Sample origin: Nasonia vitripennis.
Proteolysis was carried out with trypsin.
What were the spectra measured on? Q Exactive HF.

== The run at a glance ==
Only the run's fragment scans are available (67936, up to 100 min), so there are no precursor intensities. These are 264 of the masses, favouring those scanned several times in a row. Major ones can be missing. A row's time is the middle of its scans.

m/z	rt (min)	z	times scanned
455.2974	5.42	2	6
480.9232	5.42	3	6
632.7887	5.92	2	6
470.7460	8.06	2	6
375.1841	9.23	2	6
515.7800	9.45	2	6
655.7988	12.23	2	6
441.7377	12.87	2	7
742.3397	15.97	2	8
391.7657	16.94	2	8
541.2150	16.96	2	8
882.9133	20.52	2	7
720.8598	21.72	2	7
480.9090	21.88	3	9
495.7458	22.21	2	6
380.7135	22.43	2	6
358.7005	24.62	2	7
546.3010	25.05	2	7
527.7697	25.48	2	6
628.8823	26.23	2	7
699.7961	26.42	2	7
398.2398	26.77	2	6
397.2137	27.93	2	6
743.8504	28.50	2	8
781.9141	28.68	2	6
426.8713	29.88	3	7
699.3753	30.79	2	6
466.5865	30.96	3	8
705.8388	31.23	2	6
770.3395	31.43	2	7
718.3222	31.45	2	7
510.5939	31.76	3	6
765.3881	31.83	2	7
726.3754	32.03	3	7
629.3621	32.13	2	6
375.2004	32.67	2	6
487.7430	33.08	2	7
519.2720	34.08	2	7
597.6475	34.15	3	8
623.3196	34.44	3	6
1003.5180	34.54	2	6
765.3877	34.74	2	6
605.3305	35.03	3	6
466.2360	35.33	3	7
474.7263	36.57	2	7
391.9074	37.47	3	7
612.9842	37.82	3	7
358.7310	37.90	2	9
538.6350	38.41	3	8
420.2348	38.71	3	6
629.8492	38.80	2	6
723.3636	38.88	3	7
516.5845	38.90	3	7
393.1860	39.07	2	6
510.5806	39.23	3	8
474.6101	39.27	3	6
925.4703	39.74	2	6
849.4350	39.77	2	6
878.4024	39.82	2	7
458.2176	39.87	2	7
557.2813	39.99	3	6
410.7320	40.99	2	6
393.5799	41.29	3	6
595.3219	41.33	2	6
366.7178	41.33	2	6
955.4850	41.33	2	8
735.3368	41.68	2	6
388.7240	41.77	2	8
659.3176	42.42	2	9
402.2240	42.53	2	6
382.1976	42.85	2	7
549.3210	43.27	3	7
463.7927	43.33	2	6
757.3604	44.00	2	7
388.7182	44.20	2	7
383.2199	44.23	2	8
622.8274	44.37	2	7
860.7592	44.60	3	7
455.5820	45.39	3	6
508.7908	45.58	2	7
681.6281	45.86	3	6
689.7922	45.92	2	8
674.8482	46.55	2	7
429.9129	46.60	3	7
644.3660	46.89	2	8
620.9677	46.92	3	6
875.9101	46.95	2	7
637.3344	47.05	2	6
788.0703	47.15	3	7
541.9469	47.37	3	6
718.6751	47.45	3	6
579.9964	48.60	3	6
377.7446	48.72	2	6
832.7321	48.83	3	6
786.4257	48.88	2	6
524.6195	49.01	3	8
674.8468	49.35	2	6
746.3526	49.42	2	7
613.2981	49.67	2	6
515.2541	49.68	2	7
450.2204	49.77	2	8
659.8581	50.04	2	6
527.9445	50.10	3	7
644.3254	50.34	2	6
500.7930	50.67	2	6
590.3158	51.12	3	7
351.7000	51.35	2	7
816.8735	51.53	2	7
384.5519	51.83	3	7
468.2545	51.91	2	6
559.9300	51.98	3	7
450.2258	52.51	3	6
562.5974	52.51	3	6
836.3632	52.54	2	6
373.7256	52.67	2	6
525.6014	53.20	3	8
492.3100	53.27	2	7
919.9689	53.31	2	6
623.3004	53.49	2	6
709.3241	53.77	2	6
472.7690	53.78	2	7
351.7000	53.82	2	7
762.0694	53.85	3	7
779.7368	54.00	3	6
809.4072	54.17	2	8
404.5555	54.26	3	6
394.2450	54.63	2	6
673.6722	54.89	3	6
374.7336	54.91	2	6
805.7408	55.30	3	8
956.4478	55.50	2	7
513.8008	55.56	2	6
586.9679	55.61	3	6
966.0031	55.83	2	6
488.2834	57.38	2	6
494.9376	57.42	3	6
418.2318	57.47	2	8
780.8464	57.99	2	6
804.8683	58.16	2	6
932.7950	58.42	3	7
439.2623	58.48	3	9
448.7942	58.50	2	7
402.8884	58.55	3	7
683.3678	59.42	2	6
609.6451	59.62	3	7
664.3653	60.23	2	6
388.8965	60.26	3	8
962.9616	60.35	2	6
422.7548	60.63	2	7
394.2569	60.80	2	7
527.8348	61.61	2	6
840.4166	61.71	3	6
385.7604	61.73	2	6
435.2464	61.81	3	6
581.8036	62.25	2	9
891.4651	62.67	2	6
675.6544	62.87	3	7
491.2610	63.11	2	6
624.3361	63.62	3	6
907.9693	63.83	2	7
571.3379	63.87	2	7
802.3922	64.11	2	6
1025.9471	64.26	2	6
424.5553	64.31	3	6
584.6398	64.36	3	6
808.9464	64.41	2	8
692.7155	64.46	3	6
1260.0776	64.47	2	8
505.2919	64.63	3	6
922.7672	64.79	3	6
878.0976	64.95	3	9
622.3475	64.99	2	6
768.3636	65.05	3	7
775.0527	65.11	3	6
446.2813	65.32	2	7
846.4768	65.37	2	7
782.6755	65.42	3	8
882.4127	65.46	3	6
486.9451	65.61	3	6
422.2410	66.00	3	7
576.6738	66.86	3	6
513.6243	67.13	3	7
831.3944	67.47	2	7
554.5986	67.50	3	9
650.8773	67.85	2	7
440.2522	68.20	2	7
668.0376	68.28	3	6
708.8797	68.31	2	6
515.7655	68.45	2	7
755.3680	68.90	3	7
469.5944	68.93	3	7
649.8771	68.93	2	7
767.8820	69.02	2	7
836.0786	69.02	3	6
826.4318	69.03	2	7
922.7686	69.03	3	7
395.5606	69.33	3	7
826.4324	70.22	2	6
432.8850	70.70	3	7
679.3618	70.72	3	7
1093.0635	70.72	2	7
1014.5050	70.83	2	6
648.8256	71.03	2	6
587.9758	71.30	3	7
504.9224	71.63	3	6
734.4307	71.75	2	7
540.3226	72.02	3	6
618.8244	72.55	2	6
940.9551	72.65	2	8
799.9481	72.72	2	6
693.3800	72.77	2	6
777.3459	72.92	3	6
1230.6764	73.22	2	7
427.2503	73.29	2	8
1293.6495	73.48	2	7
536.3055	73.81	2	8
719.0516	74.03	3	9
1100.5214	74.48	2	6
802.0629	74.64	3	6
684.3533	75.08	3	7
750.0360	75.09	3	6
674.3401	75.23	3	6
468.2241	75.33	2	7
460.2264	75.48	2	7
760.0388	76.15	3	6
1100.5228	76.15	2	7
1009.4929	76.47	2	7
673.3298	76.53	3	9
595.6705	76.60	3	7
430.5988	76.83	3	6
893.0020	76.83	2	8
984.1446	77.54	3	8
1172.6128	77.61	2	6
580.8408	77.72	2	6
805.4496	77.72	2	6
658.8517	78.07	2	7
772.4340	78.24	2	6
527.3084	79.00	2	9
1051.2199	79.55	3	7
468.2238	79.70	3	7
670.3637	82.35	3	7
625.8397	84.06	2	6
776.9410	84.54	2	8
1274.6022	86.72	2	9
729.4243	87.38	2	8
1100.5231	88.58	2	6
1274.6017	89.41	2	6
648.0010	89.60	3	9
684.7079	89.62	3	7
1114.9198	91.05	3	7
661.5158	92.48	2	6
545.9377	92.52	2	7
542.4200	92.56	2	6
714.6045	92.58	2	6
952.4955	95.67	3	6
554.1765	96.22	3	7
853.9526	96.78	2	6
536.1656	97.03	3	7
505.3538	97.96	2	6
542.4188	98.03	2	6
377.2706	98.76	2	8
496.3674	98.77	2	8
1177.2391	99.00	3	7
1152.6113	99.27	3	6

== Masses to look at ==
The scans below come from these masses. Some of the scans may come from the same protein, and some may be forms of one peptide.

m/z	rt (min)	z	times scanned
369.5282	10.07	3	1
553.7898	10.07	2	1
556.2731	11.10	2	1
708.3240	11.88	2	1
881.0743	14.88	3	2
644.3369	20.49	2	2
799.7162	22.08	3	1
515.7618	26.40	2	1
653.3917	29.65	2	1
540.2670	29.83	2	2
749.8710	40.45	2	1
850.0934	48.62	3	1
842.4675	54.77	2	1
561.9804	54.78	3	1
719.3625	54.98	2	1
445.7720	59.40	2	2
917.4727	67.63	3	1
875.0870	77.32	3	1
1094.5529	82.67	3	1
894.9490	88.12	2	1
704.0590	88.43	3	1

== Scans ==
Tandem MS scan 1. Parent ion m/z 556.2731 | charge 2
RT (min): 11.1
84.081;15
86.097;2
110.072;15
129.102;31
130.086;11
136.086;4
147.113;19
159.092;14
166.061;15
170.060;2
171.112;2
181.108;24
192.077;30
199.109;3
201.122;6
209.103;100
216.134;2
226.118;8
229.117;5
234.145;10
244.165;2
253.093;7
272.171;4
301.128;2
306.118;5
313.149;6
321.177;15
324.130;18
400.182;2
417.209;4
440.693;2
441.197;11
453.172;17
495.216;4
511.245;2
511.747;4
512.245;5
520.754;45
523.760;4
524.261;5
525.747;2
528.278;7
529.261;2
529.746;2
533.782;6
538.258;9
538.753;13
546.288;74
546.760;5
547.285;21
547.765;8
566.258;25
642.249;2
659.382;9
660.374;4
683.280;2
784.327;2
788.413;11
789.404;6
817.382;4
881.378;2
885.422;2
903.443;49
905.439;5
Putative IDs:
  AHDEIPQSSK [near certain]
Source protein: Dimethylargininase (100116388, A0A7M7LL68)
Assigned peaks:
m/z 84.081: Imm-K-NH3
m/z 86.097: Imm-L/I
m/z 110.072: Imm-H
m/z 129.102: y1-H2O+
m/z 130.086: y1-NH3+
m/z 147.113: y1+
m/z 181.108: a2+
m/z 209.103: b2+
m/z 216.134: y2-H2O+
m/z 226.118: internal-PQ
m/z 234.145: y2+
m/z 253.093: internal-HD
m/z 306.118: b3-H2O+
m/z 313.149: internal-PQS
m/z 321.177: y3+
m/z 324.130: b3+
m/z 400.182: internal-PQSS
m/z 453.172: b4+
m/z 511.747: y9-H2O++
m/z 512.245: y9-NH3++
m/z 520.754: y9++
m/z 528.278: y5-H2O+
m/z 529.261: y5-NH3+
m/z 538.258: a5+
m/z 546.288: y5+
m/z 547.765: precursor-NH3++
m/z 566.258: b5+
m/z 788.413: y7+
m/z 903.443: y8+

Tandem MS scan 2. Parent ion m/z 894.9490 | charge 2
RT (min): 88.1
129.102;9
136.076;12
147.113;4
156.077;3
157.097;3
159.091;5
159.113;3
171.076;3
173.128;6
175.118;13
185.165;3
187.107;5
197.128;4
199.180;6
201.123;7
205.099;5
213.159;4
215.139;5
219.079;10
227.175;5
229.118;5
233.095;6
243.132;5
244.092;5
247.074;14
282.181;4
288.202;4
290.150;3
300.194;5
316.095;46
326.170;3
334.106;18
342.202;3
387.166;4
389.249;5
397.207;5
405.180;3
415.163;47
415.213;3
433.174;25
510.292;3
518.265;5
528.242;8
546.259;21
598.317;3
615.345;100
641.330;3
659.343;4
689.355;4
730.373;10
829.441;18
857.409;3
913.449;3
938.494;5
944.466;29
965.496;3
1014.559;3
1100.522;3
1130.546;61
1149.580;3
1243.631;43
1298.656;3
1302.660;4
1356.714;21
Putative IDs:
  DMSVIIWDVDPETLR [near certain]
Source protein: CTLH domain-containing protein (A0A7M7Q1A2)
Assigned peaks:
m/z 159.091: Imm-W
m/z 159.113: internal-SV-CO
m/z 175.118: y1+
m/z 185.165: internal-VI-CO
m/z 187.107: internal-SV
m/z 197.128: internal-TL-H2O
m/z 199.180: internal-II-CO
m/z 213.159: internal-VI
m/z 215.139: internal-TL
m/z 219.079: a2+
m/z 227.175: internal-II
m/z 247.074: b2+
m/z 288.202: y2+
m/z 316.095: b3-H2O+
m/z 334.106: b3+
m/z 389.249: y3+
m/z 405.180: a4+
m/z 415.163: b4-H2O+
m/z 433.174: b4+
m/z 518.265: a5+
m/z 546.259: b5+
m/z 598.317: y5-NH3+
m/z 615.345: y5+
m/z 641.330: b6-H2O+
m/z 659.343: b6+
m/z 730.373: y6+
m/z 829.441: y7+
m/z 944.466: y8+
m/z 1130.546: y9+
m/z 1243.631: y10+
m/z 1356.714: y11+

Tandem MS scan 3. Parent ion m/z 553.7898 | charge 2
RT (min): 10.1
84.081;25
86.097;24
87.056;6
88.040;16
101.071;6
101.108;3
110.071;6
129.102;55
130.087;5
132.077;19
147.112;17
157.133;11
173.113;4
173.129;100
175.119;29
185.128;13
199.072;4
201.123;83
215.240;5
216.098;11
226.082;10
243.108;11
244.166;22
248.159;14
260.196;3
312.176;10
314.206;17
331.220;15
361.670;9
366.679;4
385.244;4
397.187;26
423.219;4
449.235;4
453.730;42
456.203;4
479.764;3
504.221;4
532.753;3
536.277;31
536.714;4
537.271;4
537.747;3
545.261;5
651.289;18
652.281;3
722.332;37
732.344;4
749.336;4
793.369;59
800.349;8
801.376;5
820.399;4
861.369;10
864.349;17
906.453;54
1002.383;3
Putative IDs:
  TVLAADSHHR [near certain]
Source protein: CTLH domain-containing protein (A0A7M7Q1A2)
Assigned peaks:
m/z 86.097: Imm-L/I
m/z 88.040: Imm-D
m/z 110.071: Imm-H
m/z 157.133: internal-LA-CO
m/z 173.129: a2+
m/z 175.119: y1+
m/z 185.128: internal-LA
m/z 201.123: b2+
m/z 312.176: y2+
m/z 314.206: b3+
m/z 361.670: y6++
m/z 385.244: b4+
m/z 397.187: y7++
m/z 449.235: y3+
m/z 453.730: y8++
m/z 651.289: y5+
m/z 722.332: y6+
m/z 793.369: y7+
m/z 906.453: y8+

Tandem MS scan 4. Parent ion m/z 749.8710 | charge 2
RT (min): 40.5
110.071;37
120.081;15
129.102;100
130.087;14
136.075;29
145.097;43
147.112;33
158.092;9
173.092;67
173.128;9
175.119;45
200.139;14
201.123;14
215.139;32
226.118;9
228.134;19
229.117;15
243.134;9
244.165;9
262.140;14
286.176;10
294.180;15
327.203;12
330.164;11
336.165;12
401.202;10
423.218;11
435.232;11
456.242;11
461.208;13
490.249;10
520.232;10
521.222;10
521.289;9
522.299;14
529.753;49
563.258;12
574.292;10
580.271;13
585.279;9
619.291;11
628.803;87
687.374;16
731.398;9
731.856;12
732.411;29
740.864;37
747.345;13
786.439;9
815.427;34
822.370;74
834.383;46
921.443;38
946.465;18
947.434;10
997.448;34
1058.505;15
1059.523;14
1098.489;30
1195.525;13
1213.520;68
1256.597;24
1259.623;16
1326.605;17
Putative IDs:
  EIPTHVGEDFAQR [near certain]
Source protein: Ras-related protein Rab-30 (A0A7M7IS50)
Assigned peaks:
m/z 110.071: Imm-H
m/z 120.081: Imm-F
m/z 158.092: y1-NH3+
m/z 175.119: y1+
m/z 215.139: a2+
m/z 243.134: b2+
m/z 336.165: internal-PTH
m/z 423.218: b4-H2O+
m/z 435.232: internal-PTHV
m/z 521.289: y4+
m/z 529.753: y9++
m/z 563.258: b10++
m/z 580.271: y10++
m/z 619.291: y5-NH3+
m/z 628.803: y11++
m/z 740.864: precursor-H2O++
m/z 747.345: y6-H2O+
m/z 822.370: y7+
m/z 921.443: y8+
m/z 1058.505: y9+
m/z 1256.597: y11+

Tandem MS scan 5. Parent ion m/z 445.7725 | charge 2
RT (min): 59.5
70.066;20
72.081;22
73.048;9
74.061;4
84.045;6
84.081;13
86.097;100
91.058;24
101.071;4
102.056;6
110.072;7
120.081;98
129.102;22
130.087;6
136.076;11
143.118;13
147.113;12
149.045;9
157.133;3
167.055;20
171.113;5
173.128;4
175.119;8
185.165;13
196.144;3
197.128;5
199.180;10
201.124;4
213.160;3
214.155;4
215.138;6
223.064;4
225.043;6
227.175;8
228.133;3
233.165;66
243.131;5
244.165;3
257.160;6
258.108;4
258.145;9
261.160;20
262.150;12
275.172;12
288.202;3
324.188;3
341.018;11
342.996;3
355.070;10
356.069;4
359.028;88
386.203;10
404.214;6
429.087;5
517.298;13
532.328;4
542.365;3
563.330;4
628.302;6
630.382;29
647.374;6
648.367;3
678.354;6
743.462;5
Putative IDs:
  FLLLEQK [near certain]
Source protein: CTLH domain-containing protein (A0A7M7Q1A2)
Assigned peaks:
m/z 84.045: Imm-E-H2O
m/z 84.081: Imm-K-NH3
m/z 86.097: Imm-L/I
m/z 101.071: Imm-Q
m/z 102.056: Imm-E
m/z 120.081: Imm-F
m/z 129.102: y1-H2O+
m/z 130.087: y1-NH3+
m/z 147.113: y1+
m/z 199.180: internal-LL-CO
m/z 227.175: internal-LL
m/z 233.165: a2+
m/z 257.160: y2-H2O+
m/z 258.108: internal-EQ
m/z 258.145: y2-NH3+
m/z 261.160: b2+
m/z 275.172: y2+
m/z 386.203: y3-H2O+
m/z 404.214: y3+
m/z 517.298: y4+
m/z 630.382: y5+
m/z 743.462: y6+

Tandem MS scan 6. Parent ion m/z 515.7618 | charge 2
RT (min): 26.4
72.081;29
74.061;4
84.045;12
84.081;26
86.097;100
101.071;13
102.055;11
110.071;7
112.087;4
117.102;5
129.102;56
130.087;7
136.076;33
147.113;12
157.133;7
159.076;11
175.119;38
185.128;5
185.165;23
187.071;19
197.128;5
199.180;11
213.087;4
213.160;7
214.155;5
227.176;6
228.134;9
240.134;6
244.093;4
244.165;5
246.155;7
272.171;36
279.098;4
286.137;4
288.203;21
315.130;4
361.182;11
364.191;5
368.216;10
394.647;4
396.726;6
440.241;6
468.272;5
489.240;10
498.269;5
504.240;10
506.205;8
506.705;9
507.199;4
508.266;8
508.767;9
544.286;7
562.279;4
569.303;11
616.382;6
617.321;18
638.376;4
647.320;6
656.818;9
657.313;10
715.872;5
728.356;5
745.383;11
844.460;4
Putative IDs:
  GEVQLEEAR [near certain]
Source protein: Dimethylargininase (100116388, A0A7M7LL68)
Assigned peaks:
m/z 72.081: Imm-V
m/z 84.045: Imm-E-H2O
m/z 86.097: Imm-L/I
m/z 101.071: Imm-Q
m/z 102.055: Imm-E
m/z 112.087: Imm-R-NH3
m/z 159.076: a2+
m/z 175.119: y1+
m/z 187.071: b2+
m/z 246.155: y2+
m/z 286.137: b3+
m/z 364.191: y6-H2O++
m/z 504.240: y4+
m/z 617.321: y5+
m/z 728.356: y6-NH3+
m/z 745.383: y6+
m/z 844.460: y7+

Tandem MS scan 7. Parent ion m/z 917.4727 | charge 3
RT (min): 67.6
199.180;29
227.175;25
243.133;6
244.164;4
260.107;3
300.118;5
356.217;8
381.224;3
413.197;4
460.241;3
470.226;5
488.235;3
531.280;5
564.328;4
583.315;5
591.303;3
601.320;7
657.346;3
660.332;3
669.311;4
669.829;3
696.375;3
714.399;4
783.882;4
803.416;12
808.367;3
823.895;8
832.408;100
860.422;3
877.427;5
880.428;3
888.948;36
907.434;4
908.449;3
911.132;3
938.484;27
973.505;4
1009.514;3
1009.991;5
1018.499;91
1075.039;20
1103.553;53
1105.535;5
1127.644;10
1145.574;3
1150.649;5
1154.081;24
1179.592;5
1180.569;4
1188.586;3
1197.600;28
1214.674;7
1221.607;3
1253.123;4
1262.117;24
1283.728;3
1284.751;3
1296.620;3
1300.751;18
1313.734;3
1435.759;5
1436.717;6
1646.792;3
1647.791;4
Putative IDs: unassigned
Some peaks fit a peptide that may have been co-isolated: LLESTGIC[Carbamidomethyl]VIPGSGFGQRPGTYHFR, charge 3, m/z 917.13; its peaks: b2+ 227.175, b3+ 356.217, b6+ 601.320, b7+ 714.399, y7+ 877.427, b9+ 973.505

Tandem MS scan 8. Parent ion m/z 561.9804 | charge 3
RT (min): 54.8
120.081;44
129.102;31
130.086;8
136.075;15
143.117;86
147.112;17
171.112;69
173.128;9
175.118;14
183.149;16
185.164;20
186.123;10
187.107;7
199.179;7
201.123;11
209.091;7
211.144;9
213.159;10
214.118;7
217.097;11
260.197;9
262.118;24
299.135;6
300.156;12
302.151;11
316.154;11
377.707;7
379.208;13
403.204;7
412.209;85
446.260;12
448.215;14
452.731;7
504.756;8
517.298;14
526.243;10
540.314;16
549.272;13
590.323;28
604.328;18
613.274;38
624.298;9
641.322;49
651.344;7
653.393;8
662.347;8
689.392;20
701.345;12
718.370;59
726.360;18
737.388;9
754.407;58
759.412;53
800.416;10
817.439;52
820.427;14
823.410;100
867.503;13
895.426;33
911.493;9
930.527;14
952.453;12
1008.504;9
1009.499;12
Putative IDs:
  DVKPSNILVNSAGEIK [near certain]
Source protein: mitogen-activated protein kinase kinase (A0A7M7QRG4)
Assigned peaks:
m/z 129.102: y1-H2O+
m/z 130.086: y1-NH3+
m/z 147.112: y1+
m/z 187.107: a2+
m/z 260.197: y2+
m/z 299.135: internal-PSN
m/z 300.156: internal-GEI
m/z 377.707: b7++
m/z 446.260: y4+
m/z 517.298: y5+
m/z 604.328: y6+
m/z 624.298: b6-NH3+
m/z 641.322: b6+
m/z 701.345: y7-NH3+
m/z 718.370: y7+
m/z 737.388: b7-NH3+
m/z 754.407: b7+
m/z 800.416: y8-NH3+
m/z 817.439: y8+
m/z 930.527: y9+

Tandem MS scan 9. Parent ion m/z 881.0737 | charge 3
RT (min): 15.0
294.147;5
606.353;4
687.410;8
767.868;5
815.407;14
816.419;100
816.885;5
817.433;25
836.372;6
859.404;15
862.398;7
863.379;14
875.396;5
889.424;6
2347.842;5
Putative IDs: no confident match

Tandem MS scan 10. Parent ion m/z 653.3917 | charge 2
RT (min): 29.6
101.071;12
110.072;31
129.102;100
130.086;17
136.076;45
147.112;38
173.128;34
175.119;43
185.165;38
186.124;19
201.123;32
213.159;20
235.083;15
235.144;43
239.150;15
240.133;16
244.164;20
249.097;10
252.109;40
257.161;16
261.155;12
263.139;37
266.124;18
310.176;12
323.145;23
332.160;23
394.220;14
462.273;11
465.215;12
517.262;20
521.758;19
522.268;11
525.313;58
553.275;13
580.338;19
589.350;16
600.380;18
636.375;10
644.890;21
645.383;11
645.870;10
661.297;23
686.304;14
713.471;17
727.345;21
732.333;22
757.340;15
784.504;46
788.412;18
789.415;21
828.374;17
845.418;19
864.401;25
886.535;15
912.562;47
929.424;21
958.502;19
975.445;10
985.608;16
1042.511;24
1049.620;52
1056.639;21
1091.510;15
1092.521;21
Putative IDs:
  KQHQALAQLLR [near certain]
Source protein: Dimethylargininase (100116388, A0A7M7LL68)
Assigned peaks:
m/z 101.071: Imm-Q
m/z 110.072: Imm-H
m/z 175.119: y1+
m/z 239.150: b2-H2O+
m/z 240.133: b2-NH3+
m/z 257.161: b2+
m/z 394.220: b3+
m/z 525.313: y9++
m/z 600.380: y5+
m/z 713.471: y6+
m/z 784.504: y7+
m/z 912.562: y8+
m/z 1049.620: y9+
Probably co-isolated: NHAVIIQSAINK, charge 2, m/z 654.37; its peaks: y1+ 147.112, b2+ 252.109, y2+ 261.155, b3+ 323.145, y8+ 886.535, y9+ 985.608, y10+ 1056.639

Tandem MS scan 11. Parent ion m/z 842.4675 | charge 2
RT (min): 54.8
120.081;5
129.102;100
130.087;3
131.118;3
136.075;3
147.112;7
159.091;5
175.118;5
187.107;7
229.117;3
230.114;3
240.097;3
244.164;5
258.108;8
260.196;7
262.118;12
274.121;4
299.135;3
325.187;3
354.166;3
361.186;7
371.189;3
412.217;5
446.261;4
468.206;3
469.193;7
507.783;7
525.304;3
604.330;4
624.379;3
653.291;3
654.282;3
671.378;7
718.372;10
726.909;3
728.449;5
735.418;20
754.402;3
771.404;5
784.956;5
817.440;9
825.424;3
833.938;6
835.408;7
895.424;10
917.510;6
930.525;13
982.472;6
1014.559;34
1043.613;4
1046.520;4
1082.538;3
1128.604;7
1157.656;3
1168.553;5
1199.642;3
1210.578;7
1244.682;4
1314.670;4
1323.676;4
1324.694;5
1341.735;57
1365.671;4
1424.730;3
Same neutral mass as scan 8, at another charge and at about the same time. Shared peaks include scan 8's b7+, y1+, y2+, y4+, y6+, y7+, y8+ and y9+.
Putative IDs:
  DVKPSNILVNSAGEIK [near certain]
Source protein: mitogen-activated protein kinase kinase (A0A7M7QRG4)
Assigned peaks:
m/z 129.102: y1-H2O+
m/z 130.087: y1-NH3+
m/z 147.112: y1+
m/z 187.107: a2+
m/z 240.097: internal-AGE-H2O
m/z 258.108: internal-AGE
m/z 260.196: y2+
m/z 299.135: internal-PSN
m/z 325.187: b3-H2O+
m/z 412.217: internal-PSNI
m/z 446.261: y4+
m/z 525.304: internal-PSNIL
m/z 604.330: y6+
m/z 671.378: y13++
m/z 718.372: y7+
m/z 726.909: y14-NH3++
m/z 735.418: y14++
m/z 754.402: b7+
m/z 784.956: y15++
m/z 817.440: y8+
m/z 930.525: y9+
m/z 1043.613: y10+
m/z 1157.656: y11+
m/z 1244.682: y12+
m/z 1341.735: y13+
m/z 1424.730: b14+

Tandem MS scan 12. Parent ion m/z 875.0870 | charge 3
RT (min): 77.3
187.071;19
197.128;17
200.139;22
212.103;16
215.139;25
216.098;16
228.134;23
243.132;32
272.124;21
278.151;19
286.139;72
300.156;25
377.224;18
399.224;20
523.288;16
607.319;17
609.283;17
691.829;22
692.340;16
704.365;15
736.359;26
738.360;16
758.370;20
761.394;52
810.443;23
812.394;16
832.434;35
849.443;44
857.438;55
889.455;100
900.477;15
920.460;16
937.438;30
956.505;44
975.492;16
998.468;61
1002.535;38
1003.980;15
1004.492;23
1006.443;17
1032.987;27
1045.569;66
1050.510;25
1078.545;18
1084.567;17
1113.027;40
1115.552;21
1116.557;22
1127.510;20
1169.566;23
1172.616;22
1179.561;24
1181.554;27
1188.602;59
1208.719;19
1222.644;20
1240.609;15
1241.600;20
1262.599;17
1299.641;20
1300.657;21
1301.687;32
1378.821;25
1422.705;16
Putative IDs:
  VGELC[Carbamidomethyl]DEDFEKLGELGAGNGGVVMK [near certain]
Source protein: mitogen-activated protein kinase kinase (A0A7M7QRG4)
Assigned peaks:
m/z 278.151: y2+
m/z 286.139: b3+
m/z 300.156: internal-GEL
m/z 377.224: y3+
m/z 399.224: b4+
m/z 704.365: y7+
m/z 761.394: y8+
m/z 832.434: y9+
m/z 889.455: y10+
m/z 975.492: y19++
m/z 1002.535: y11+
m/z 1032.987: y20++
m/z 1113.027: y21++
m/z 1169.566: y22++
m/z 1188.602: y13+
m/z 1262.599: y24++
m/z 1301.687: y14+

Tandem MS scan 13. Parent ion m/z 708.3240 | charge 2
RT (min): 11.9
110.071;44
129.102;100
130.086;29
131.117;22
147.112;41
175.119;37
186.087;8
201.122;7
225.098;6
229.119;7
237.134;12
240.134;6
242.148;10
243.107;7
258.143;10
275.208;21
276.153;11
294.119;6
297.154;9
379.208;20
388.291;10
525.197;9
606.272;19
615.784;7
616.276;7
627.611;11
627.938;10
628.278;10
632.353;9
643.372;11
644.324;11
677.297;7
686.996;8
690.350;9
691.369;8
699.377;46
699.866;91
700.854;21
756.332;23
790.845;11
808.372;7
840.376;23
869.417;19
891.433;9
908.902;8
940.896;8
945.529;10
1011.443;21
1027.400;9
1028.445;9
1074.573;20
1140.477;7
Putative IDs:
  GQSDHTESANLEK [likely]
Source protein: Endosome-associated-trafficking regulator 1 (100121057, A0A7M7QZD7), if the peptide is right
Assigned peaks:
m/z 110.071: Imm-H
m/z 129.102: y1-H2O+
m/z 130.086: y1-NH3+
m/z 147.112: y1+
m/z 186.087: b2+
m/z 258.143: y2-H2O+
m/z 276.153: y2+
m/z 525.197: b5+
m/z 615.784: y11++
m/z 644.324: y6-NH3+
m/z 891.433: y8+
m/z 1027.400: b10+
m/z 1140.477: b11+
Probably co-isolated: QNVENAKEDIKK, charge 2, m/z 708.38; its peaks: b2+ 243.107, y2+ 275.208, y3+ 388.291, y5+ 632.353, y8+ 945.529, y9+ 1074.573

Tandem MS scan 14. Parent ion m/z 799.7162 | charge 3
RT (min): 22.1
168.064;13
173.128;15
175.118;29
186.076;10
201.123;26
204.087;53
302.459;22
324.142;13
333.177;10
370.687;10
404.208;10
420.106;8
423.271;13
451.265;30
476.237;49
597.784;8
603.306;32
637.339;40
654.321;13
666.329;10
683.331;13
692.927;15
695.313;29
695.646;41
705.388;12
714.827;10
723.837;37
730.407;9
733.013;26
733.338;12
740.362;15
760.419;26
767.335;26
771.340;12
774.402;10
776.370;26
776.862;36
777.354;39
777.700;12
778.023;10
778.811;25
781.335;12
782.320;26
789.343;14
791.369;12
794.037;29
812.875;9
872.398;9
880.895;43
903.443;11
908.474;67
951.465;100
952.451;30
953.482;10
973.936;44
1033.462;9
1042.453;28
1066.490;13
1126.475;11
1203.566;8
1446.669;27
Putative IDs:
  SLIHWHEEGNKDPNHGAAAGEK [near certain]
Source protein: EF-hand domain-containing protein (100123963, A0A7M7HBU0)
Assigned peaks:
m/z 173.128: a2+
m/z 201.123: b2+
m/z 324.142: internal-HW
m/z 333.177: y3+
m/z 370.687: y8++
m/z 404.208: y4+
m/z 423.271: a4+
m/z 451.265: b4+
m/z 476.237: y10++
m/z 603.306: y7+
m/z 637.339: b5+
m/z 666.329: b11++
m/z 683.331: y14++
m/z 695.313: y19+++
m/z 695.646: y19+++ isotope
m/z 714.827: b12-H2O++
m/z 723.837: b12++
m/z 733.013: y20+++
m/z 740.362: y8+
m/z 774.402: b6+
m/z 794.037: precursor-NH3+++
m/z 872.398: y17-NH3++
m/z 880.895: y17++
m/z 903.443: b7+
m/z 951.465: y10+
m/z 973.936: y18++
m/z 1033.462: y19-H2O++
m/z 1042.453: y19++
m/z 1066.490: y11+
m/z 1203.566: b10+
m/z 1446.669: b12+

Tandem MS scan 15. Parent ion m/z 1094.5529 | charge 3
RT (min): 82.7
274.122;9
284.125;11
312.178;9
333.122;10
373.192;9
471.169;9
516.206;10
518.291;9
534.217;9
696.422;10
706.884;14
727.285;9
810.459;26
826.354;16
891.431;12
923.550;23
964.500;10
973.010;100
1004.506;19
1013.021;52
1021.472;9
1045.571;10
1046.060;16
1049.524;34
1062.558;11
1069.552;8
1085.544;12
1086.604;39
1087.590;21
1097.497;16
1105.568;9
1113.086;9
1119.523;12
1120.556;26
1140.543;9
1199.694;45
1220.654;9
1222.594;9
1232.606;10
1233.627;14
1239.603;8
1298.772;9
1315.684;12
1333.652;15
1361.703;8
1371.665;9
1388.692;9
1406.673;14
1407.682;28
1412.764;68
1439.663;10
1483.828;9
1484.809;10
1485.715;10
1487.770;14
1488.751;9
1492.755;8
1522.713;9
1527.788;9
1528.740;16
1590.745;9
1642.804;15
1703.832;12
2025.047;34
Putative IDs:
  EATYSYQTLTVPEDEAANVLYINGTLIHR [very likely]
Source protein: Dimethylargininase (100116388, A0A7M7LL68)
Assigned peaks:
m/z 284.125: b3-H2O+
m/z 312.178: y2+
m/z 534.217: b5-H2O+
m/z 696.422: y6+
m/z 810.459: y7+
m/z 923.550: y8+
m/z 964.500: y17++
m/z 1004.506: y18-NH3++
m/z 1013.021: y18++
m/z 1062.558: y19++
m/z 1086.604: y9+
m/z 1113.086: y20++
m/z 1199.694: y10+
m/z 1239.603: b11-H2O+
m/z 1298.772: y11+
m/z 1483.828: y13+
m/z 2025.047: y18+

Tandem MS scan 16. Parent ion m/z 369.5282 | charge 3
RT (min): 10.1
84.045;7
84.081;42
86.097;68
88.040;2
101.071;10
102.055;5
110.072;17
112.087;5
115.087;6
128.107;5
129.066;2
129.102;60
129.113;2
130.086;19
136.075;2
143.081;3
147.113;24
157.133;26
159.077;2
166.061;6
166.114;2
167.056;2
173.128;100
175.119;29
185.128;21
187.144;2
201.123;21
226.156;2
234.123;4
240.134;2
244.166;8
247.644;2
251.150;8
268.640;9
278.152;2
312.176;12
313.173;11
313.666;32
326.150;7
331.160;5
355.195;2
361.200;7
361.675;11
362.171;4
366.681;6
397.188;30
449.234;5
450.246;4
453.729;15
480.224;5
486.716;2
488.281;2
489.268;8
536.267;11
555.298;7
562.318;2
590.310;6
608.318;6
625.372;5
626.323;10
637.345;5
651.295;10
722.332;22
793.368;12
The same neutral mass as scan 3, at another charge and at about the same time. Recurring here: scan 3's y1+, y2+, y3+, y5+, y6+, y7+, y7++ and y8++.
Putative IDs:
  TVLAADSHHR [near certain]
Source protein: CTLH domain-containing protein (A0A7M7Q1A2)
Assigned peaks:
m/z 86.097: Imm-L/I
m/z 88.040: Imm-D
m/z 110.072: Imm-H
m/z 112.087: Imm-R-NH3
m/z 115.087: internal-AA-CO
m/z 129.113: Imm-R
m/z 143.081: internal-AA
m/z 157.133: internal-LA-CO
m/z 173.128: a2+
m/z 175.119: y1+
m/z 185.128: internal-LA
m/z 201.123: b2+
m/z 268.640: y4++
m/z 312.176: y2+
m/z 326.150: y5++
m/z 397.188: y7++
m/z 449.234: y3+
m/z 453.729: y8++
m/z 536.267: y4+
m/z 651.295: y5+
m/z 722.332: y6+
m/z 793.368: y7+

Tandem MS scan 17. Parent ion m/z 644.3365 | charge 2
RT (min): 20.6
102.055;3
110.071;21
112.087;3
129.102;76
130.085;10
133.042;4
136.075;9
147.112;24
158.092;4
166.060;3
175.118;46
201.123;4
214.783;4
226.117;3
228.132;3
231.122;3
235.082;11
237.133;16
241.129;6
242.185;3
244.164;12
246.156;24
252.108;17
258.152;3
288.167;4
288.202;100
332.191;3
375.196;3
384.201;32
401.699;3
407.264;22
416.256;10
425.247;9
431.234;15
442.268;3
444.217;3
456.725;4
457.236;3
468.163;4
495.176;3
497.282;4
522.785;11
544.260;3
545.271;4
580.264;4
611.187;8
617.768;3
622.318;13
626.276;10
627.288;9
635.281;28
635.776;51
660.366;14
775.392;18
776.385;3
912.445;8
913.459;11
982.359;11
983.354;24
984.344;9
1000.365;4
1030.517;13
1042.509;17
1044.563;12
Compared with scan 6, this peptide measures about 257.15 Da heavier. The peaks in common include that scan's y1+ and y2+. Moved by the same mass: that scan's b2+ to 444.217 (b4+ here).
Putative IDs:
  TRGEVQLEEAR [near certain]
Source protein: Dimethylargininase (100116388, A0A7M7LL68)
Assigned peaks:
m/z 102.055: Imm-E
m/z 112.087: Imm-R-NH3
m/z 158.092: y1-NH3+
m/z 175.118: y1+
m/z 241.129: b2-NH3+
m/z 246.156: y2+
m/z 258.152: b2+
m/z 375.196: y3+
m/z 384.201: b7-NH3++
m/z 444.217: b4+
m/z 457.236: b8++
m/z 913.459: b8+
m/z 1030.517: y9+
m/z 1042.509: b9+
Probably co-isolated: QSC[Carbamidomethyl]HDSGIDIR, charge 2, m/z 644.29; its peaks: y2+ 288.202, y6+ 660.366, y7+ 775.392, y8+ 912.445, b9+ 1000.365

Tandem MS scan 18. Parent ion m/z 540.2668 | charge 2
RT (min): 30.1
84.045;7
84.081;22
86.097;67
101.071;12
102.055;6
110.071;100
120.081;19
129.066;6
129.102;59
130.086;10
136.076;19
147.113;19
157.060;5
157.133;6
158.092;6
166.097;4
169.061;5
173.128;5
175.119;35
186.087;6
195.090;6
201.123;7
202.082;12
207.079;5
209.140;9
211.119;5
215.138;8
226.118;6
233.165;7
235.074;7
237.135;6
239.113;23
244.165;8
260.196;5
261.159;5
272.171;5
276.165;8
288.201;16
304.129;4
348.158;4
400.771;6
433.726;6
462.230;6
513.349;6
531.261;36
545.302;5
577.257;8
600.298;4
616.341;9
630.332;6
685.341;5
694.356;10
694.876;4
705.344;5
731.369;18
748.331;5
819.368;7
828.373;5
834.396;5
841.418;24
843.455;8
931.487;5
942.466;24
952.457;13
Putative IDs:
  M[Oxidation]SIDAIQER as its M+1 isotope [very likely]
Source protein: mitogen-activated protein kinase kinase (A0A7M7QRG4)
Assigned peaks:
m/z 84.045: Imm-E-H2O
m/z 86.097: Imm-L/I
m/z 101.071: Imm-Q
m/z 102.055: Imm-E
m/z 158.092: y1-NH3+
m/z 175.119: y1+
m/z 207.079: a2+
m/z 235.074: b2+
m/z 348.158: b3+
m/z 545.302: y4+
m/z 616.341: y5+
m/z 731.369: y6+
m/z 931.487: y8+

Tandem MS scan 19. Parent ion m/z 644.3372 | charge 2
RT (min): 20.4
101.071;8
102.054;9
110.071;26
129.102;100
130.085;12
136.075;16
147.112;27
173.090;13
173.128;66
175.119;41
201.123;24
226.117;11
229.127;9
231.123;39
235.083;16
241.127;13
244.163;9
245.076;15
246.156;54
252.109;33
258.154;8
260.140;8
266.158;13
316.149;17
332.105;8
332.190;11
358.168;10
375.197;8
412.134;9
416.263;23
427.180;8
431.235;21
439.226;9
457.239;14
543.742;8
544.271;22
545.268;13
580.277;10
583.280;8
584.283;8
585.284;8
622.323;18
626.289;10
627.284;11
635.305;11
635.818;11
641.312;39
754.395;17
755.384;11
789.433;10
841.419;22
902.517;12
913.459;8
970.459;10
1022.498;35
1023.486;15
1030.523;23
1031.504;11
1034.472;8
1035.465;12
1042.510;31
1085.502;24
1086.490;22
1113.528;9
The same precursor as scan 17 and at about the same time. Recurring here: that scan's b2+, b8+, b8++, b9+, y1+, y2+, y3+ and y9+.
Putative IDs:
  TRGEVQLEEAR [very likely]
Source protein: Dimethylargininase (100116388, A0A7M7LL68)
Assigned peaks:
m/z 101.071: Imm-Q
m/z 102.054: Imm-E
m/z 175.119: y1+
m/z 229.127: y2-NH3+
m/z 241.127: b2-NH3+
m/z 246.156: y2+
m/z 258.154: b2+
m/z 358.168: y3-NH3+
m/z 375.197: y3+
m/z 457.239: b8++
m/z 635.818: precursor-NH3++
m/z 913.459: b8+
m/z 1030.523: y9+
m/z 1042.510: b9+

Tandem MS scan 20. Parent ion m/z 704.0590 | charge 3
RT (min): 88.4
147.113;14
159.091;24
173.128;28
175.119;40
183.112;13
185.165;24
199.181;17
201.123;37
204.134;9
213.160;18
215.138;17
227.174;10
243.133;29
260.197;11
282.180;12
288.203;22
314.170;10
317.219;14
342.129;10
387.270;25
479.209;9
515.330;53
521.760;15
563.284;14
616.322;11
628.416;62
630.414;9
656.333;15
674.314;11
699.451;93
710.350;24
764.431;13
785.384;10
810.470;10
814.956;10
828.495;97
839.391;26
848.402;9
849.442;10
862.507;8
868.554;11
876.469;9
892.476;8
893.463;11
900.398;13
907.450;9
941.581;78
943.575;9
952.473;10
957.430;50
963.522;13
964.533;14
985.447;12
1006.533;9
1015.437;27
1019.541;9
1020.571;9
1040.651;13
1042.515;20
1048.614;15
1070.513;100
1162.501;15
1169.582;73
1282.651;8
Putative IDs:
  YLEHLEDGLVLEALQVLR [near certain]
Source protein: CTLH domain-containing protein (A0A7M7Q1A2)
Assigned peaks:
m/z 175.119: y1+
m/z 185.165: internal-LV-CO
m/z 213.160: internal-LV
m/z 215.138: internal-LE-CO
m/z 243.133: internal-LE
m/z 288.203: y2+
m/z 314.170: internal-LEA
m/z 387.270: y3+
m/z 515.330: y4+
m/z 628.416: y5+
m/z 656.333: b5+
m/z 699.451: y6+
m/z 785.384: b6+
m/z 828.495: y7+
m/z 900.398: b7+
m/z 941.581: y8+
m/z 957.430: b8+
m/z 1040.651: y9+
m/z 1042.515: a9+
m/z 1070.513: b9+
m/z 1169.582: b10+
m/z 1282.651: b11+

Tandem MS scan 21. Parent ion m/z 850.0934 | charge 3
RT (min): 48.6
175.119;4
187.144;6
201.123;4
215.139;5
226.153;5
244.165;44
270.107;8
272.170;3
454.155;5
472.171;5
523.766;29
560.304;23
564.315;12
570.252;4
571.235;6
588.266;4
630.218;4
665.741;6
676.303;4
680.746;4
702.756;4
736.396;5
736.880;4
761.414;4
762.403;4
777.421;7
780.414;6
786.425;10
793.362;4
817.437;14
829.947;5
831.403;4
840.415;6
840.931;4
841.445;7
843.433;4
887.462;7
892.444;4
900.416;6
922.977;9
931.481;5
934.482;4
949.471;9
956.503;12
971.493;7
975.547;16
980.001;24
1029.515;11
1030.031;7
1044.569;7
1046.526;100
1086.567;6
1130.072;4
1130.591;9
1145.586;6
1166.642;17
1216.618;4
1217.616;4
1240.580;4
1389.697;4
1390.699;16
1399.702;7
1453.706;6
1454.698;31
Putative IDs:
  GTESNVNADVAANHPLPEGIPNTTK as its M+2 isotope [very likely]
Source protein: Endosome-associated-trafficking regulator 1 (100121057, A0A7M7QZD7)
Assigned peaks:
m/z 270.107: b3-H2O+
m/z 472.171: b5-NH3+
m/z 560.304: y5+
m/z 570.252: b6-H2O+
m/z 571.235: b6-NH3+
m/z 588.266: b6+
m/z 780.414: y15++
m/z 829.947: y16++
m/z 841.445: y8-H2O+
m/z 887.462: y17++
m/z 900.416: b18-NH3++
m/z 922.977: y18++
m/z 956.503: y9+
m/z 971.493: y19-NH3++
m/z 980.001: y19++
m/z 1086.567: y21++
m/z 1130.072: y22++
m/z 1166.642: y11+

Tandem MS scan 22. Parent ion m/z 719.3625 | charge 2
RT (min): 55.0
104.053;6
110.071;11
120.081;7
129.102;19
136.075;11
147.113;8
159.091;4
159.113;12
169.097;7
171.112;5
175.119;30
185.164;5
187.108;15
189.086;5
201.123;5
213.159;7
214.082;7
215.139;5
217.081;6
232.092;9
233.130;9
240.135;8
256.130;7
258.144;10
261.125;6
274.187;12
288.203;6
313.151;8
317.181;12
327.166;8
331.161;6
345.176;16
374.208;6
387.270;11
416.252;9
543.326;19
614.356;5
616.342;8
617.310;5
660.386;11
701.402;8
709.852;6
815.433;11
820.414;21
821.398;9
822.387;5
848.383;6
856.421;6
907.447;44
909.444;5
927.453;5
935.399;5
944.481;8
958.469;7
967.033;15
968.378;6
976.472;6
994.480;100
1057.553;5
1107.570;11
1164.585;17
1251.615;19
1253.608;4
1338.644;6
Putative IDs:
  VSSGLSSC[Carbamidomethyl]C[Carbamidomethyl]LLVR [near certain]
Source protein: Dimethylargininase (100116388, A0A7M7LL68)
Assigned peaks:
m/z 159.113: a2+
m/z 169.097: b2-H2O+
m/z 171.112: internal-GL
m/z 175.119: y1+
m/z 185.164: internal-LV-CO
m/z 187.108: b2+
m/z 201.123: internal-LS
m/z 213.159: internal-LV
m/z 214.082: internal-SSG-H2O
m/z 232.092: internal-SSG
m/z 240.135: internal-SGL-H2O
m/z 256.130: b3-H2O+
m/z 258.144: internal-SGL
m/z 274.187: y2+
m/z 313.151: b4-H2O+
m/z 331.161: b4+
m/z 345.176: internal-SSGL
m/z 387.270: y3+
m/z 617.310: y11-H2O++
m/z 660.386: y5+
m/z 820.414: y6+
m/z 907.447: y7+
m/z 976.472: y8-H2O+
m/z 994.480: y8+
m/z 1107.570: y9+
m/z 1164.585: y10+
m/z 1251.615: y11+
m/z 1338.644: y12+

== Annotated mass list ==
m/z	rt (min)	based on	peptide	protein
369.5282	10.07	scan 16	TVLAADSHHR	CTLH domain-containing protein (A0A7M7Q1A2)
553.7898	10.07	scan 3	TVLAADSHHR	CTLH domain-containing protein (A0A7M7Q1A2)
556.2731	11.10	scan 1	AHDEIPQSSK	Dimethylargininase (A0A7M7LL68)
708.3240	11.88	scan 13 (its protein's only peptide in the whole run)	GQSDHTESANLEK (uncertain)	Endosome-associated-trafficking regulator 1 (A0A7M7QZD7), if the peptide is right (rests on one peptide)
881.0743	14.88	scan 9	unlabelled	-
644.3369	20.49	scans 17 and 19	TRGEVQLEEAR	Dimethylargininase (A0A7M7LL68)
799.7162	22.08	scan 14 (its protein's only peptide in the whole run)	SLIHWHEEGNKDPNHGAAAGEK	EF-hand domain-containing protein (A0A7M7HBU0) (rests on one peptide)
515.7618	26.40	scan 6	GEVQLEEAR	Dimethylargininase (A0A7M7LL68)
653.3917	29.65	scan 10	KQHQALAQLLR	Dimethylargininase (A0A7M7LL68)
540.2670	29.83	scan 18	M[Oxidation]SIDAIQER as its M+1 isotope	mitogen-activated protein kinase kinase (A0A7M7QRG4)
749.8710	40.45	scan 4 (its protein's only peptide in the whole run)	EIPTHVGEDFAQR	Ras-related protein Rab-30 (A0A7M7IS50) (rests on one peptide)
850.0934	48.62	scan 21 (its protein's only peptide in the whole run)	GTESNVNADVAANHPLPEGIPNTTK as its M+2 isotope	Endosome-associated-trafficking regulator 1 (A0A7M7QZD7) (rests on one peptide)
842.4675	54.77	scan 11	DVKPSNILVNSAGEIK	mitogen-activated protein kinase kinase (A0A7M7QRG4)
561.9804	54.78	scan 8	DVKPSNILVNSAGEIK	mitogen-activated protein kinase kinase (A0A7M7QRG4)
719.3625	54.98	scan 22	VSSGLSSC[Carbamidomethyl]C[Carbamidomethyl]LLVR	Dimethylargininase (A0A7M7LL68)
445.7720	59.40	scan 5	FLLLEQK	CTLH domain-containing protein (A0A7M7Q1A2)
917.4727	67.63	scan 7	unlabelled	-
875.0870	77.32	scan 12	VGELC[Carbamidomethyl]DEDFEKLGELGAGNGGVVMK	mitogen-activated protein kinase kinase (A0A7M7QRG4)
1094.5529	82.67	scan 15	EATYSYQTLTVPEDEAANVLYINGTLIHR	Dimethylargininase (A0A7M7LL68)
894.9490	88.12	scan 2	DMSVIIWDVDPETLR	CTLH domain-containing protein (A0A7M7Q1A2)
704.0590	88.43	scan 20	YLEHLEDGLVLEALQVLR	CTLH domain-containing protein (A0A7M7Q1A2)

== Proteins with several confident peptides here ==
- Scans 1, 6, 10, 15, 17, 19 and 22: 6 peptides of Dimethylargininase (100116388, A0A7M7LL68). These scans cover residues 19-40, 208-246 and 267-279 of its 287 residues.
- Scans 2, 3, 5, 16 and 20: 4 peptides of CTLH domain-containing protein (A0A7M7Q1A2). These scans cover residues 144-168, 307-321 and 432-441 of its 599 residues.
- Scans 8, 11, 12 and 18: 3 peptides of mitogen-activated protein kinase kinase (A0A7M7QRG4). These scans cover residues 47-55, 79-103 and 209-224 of its 427 residues.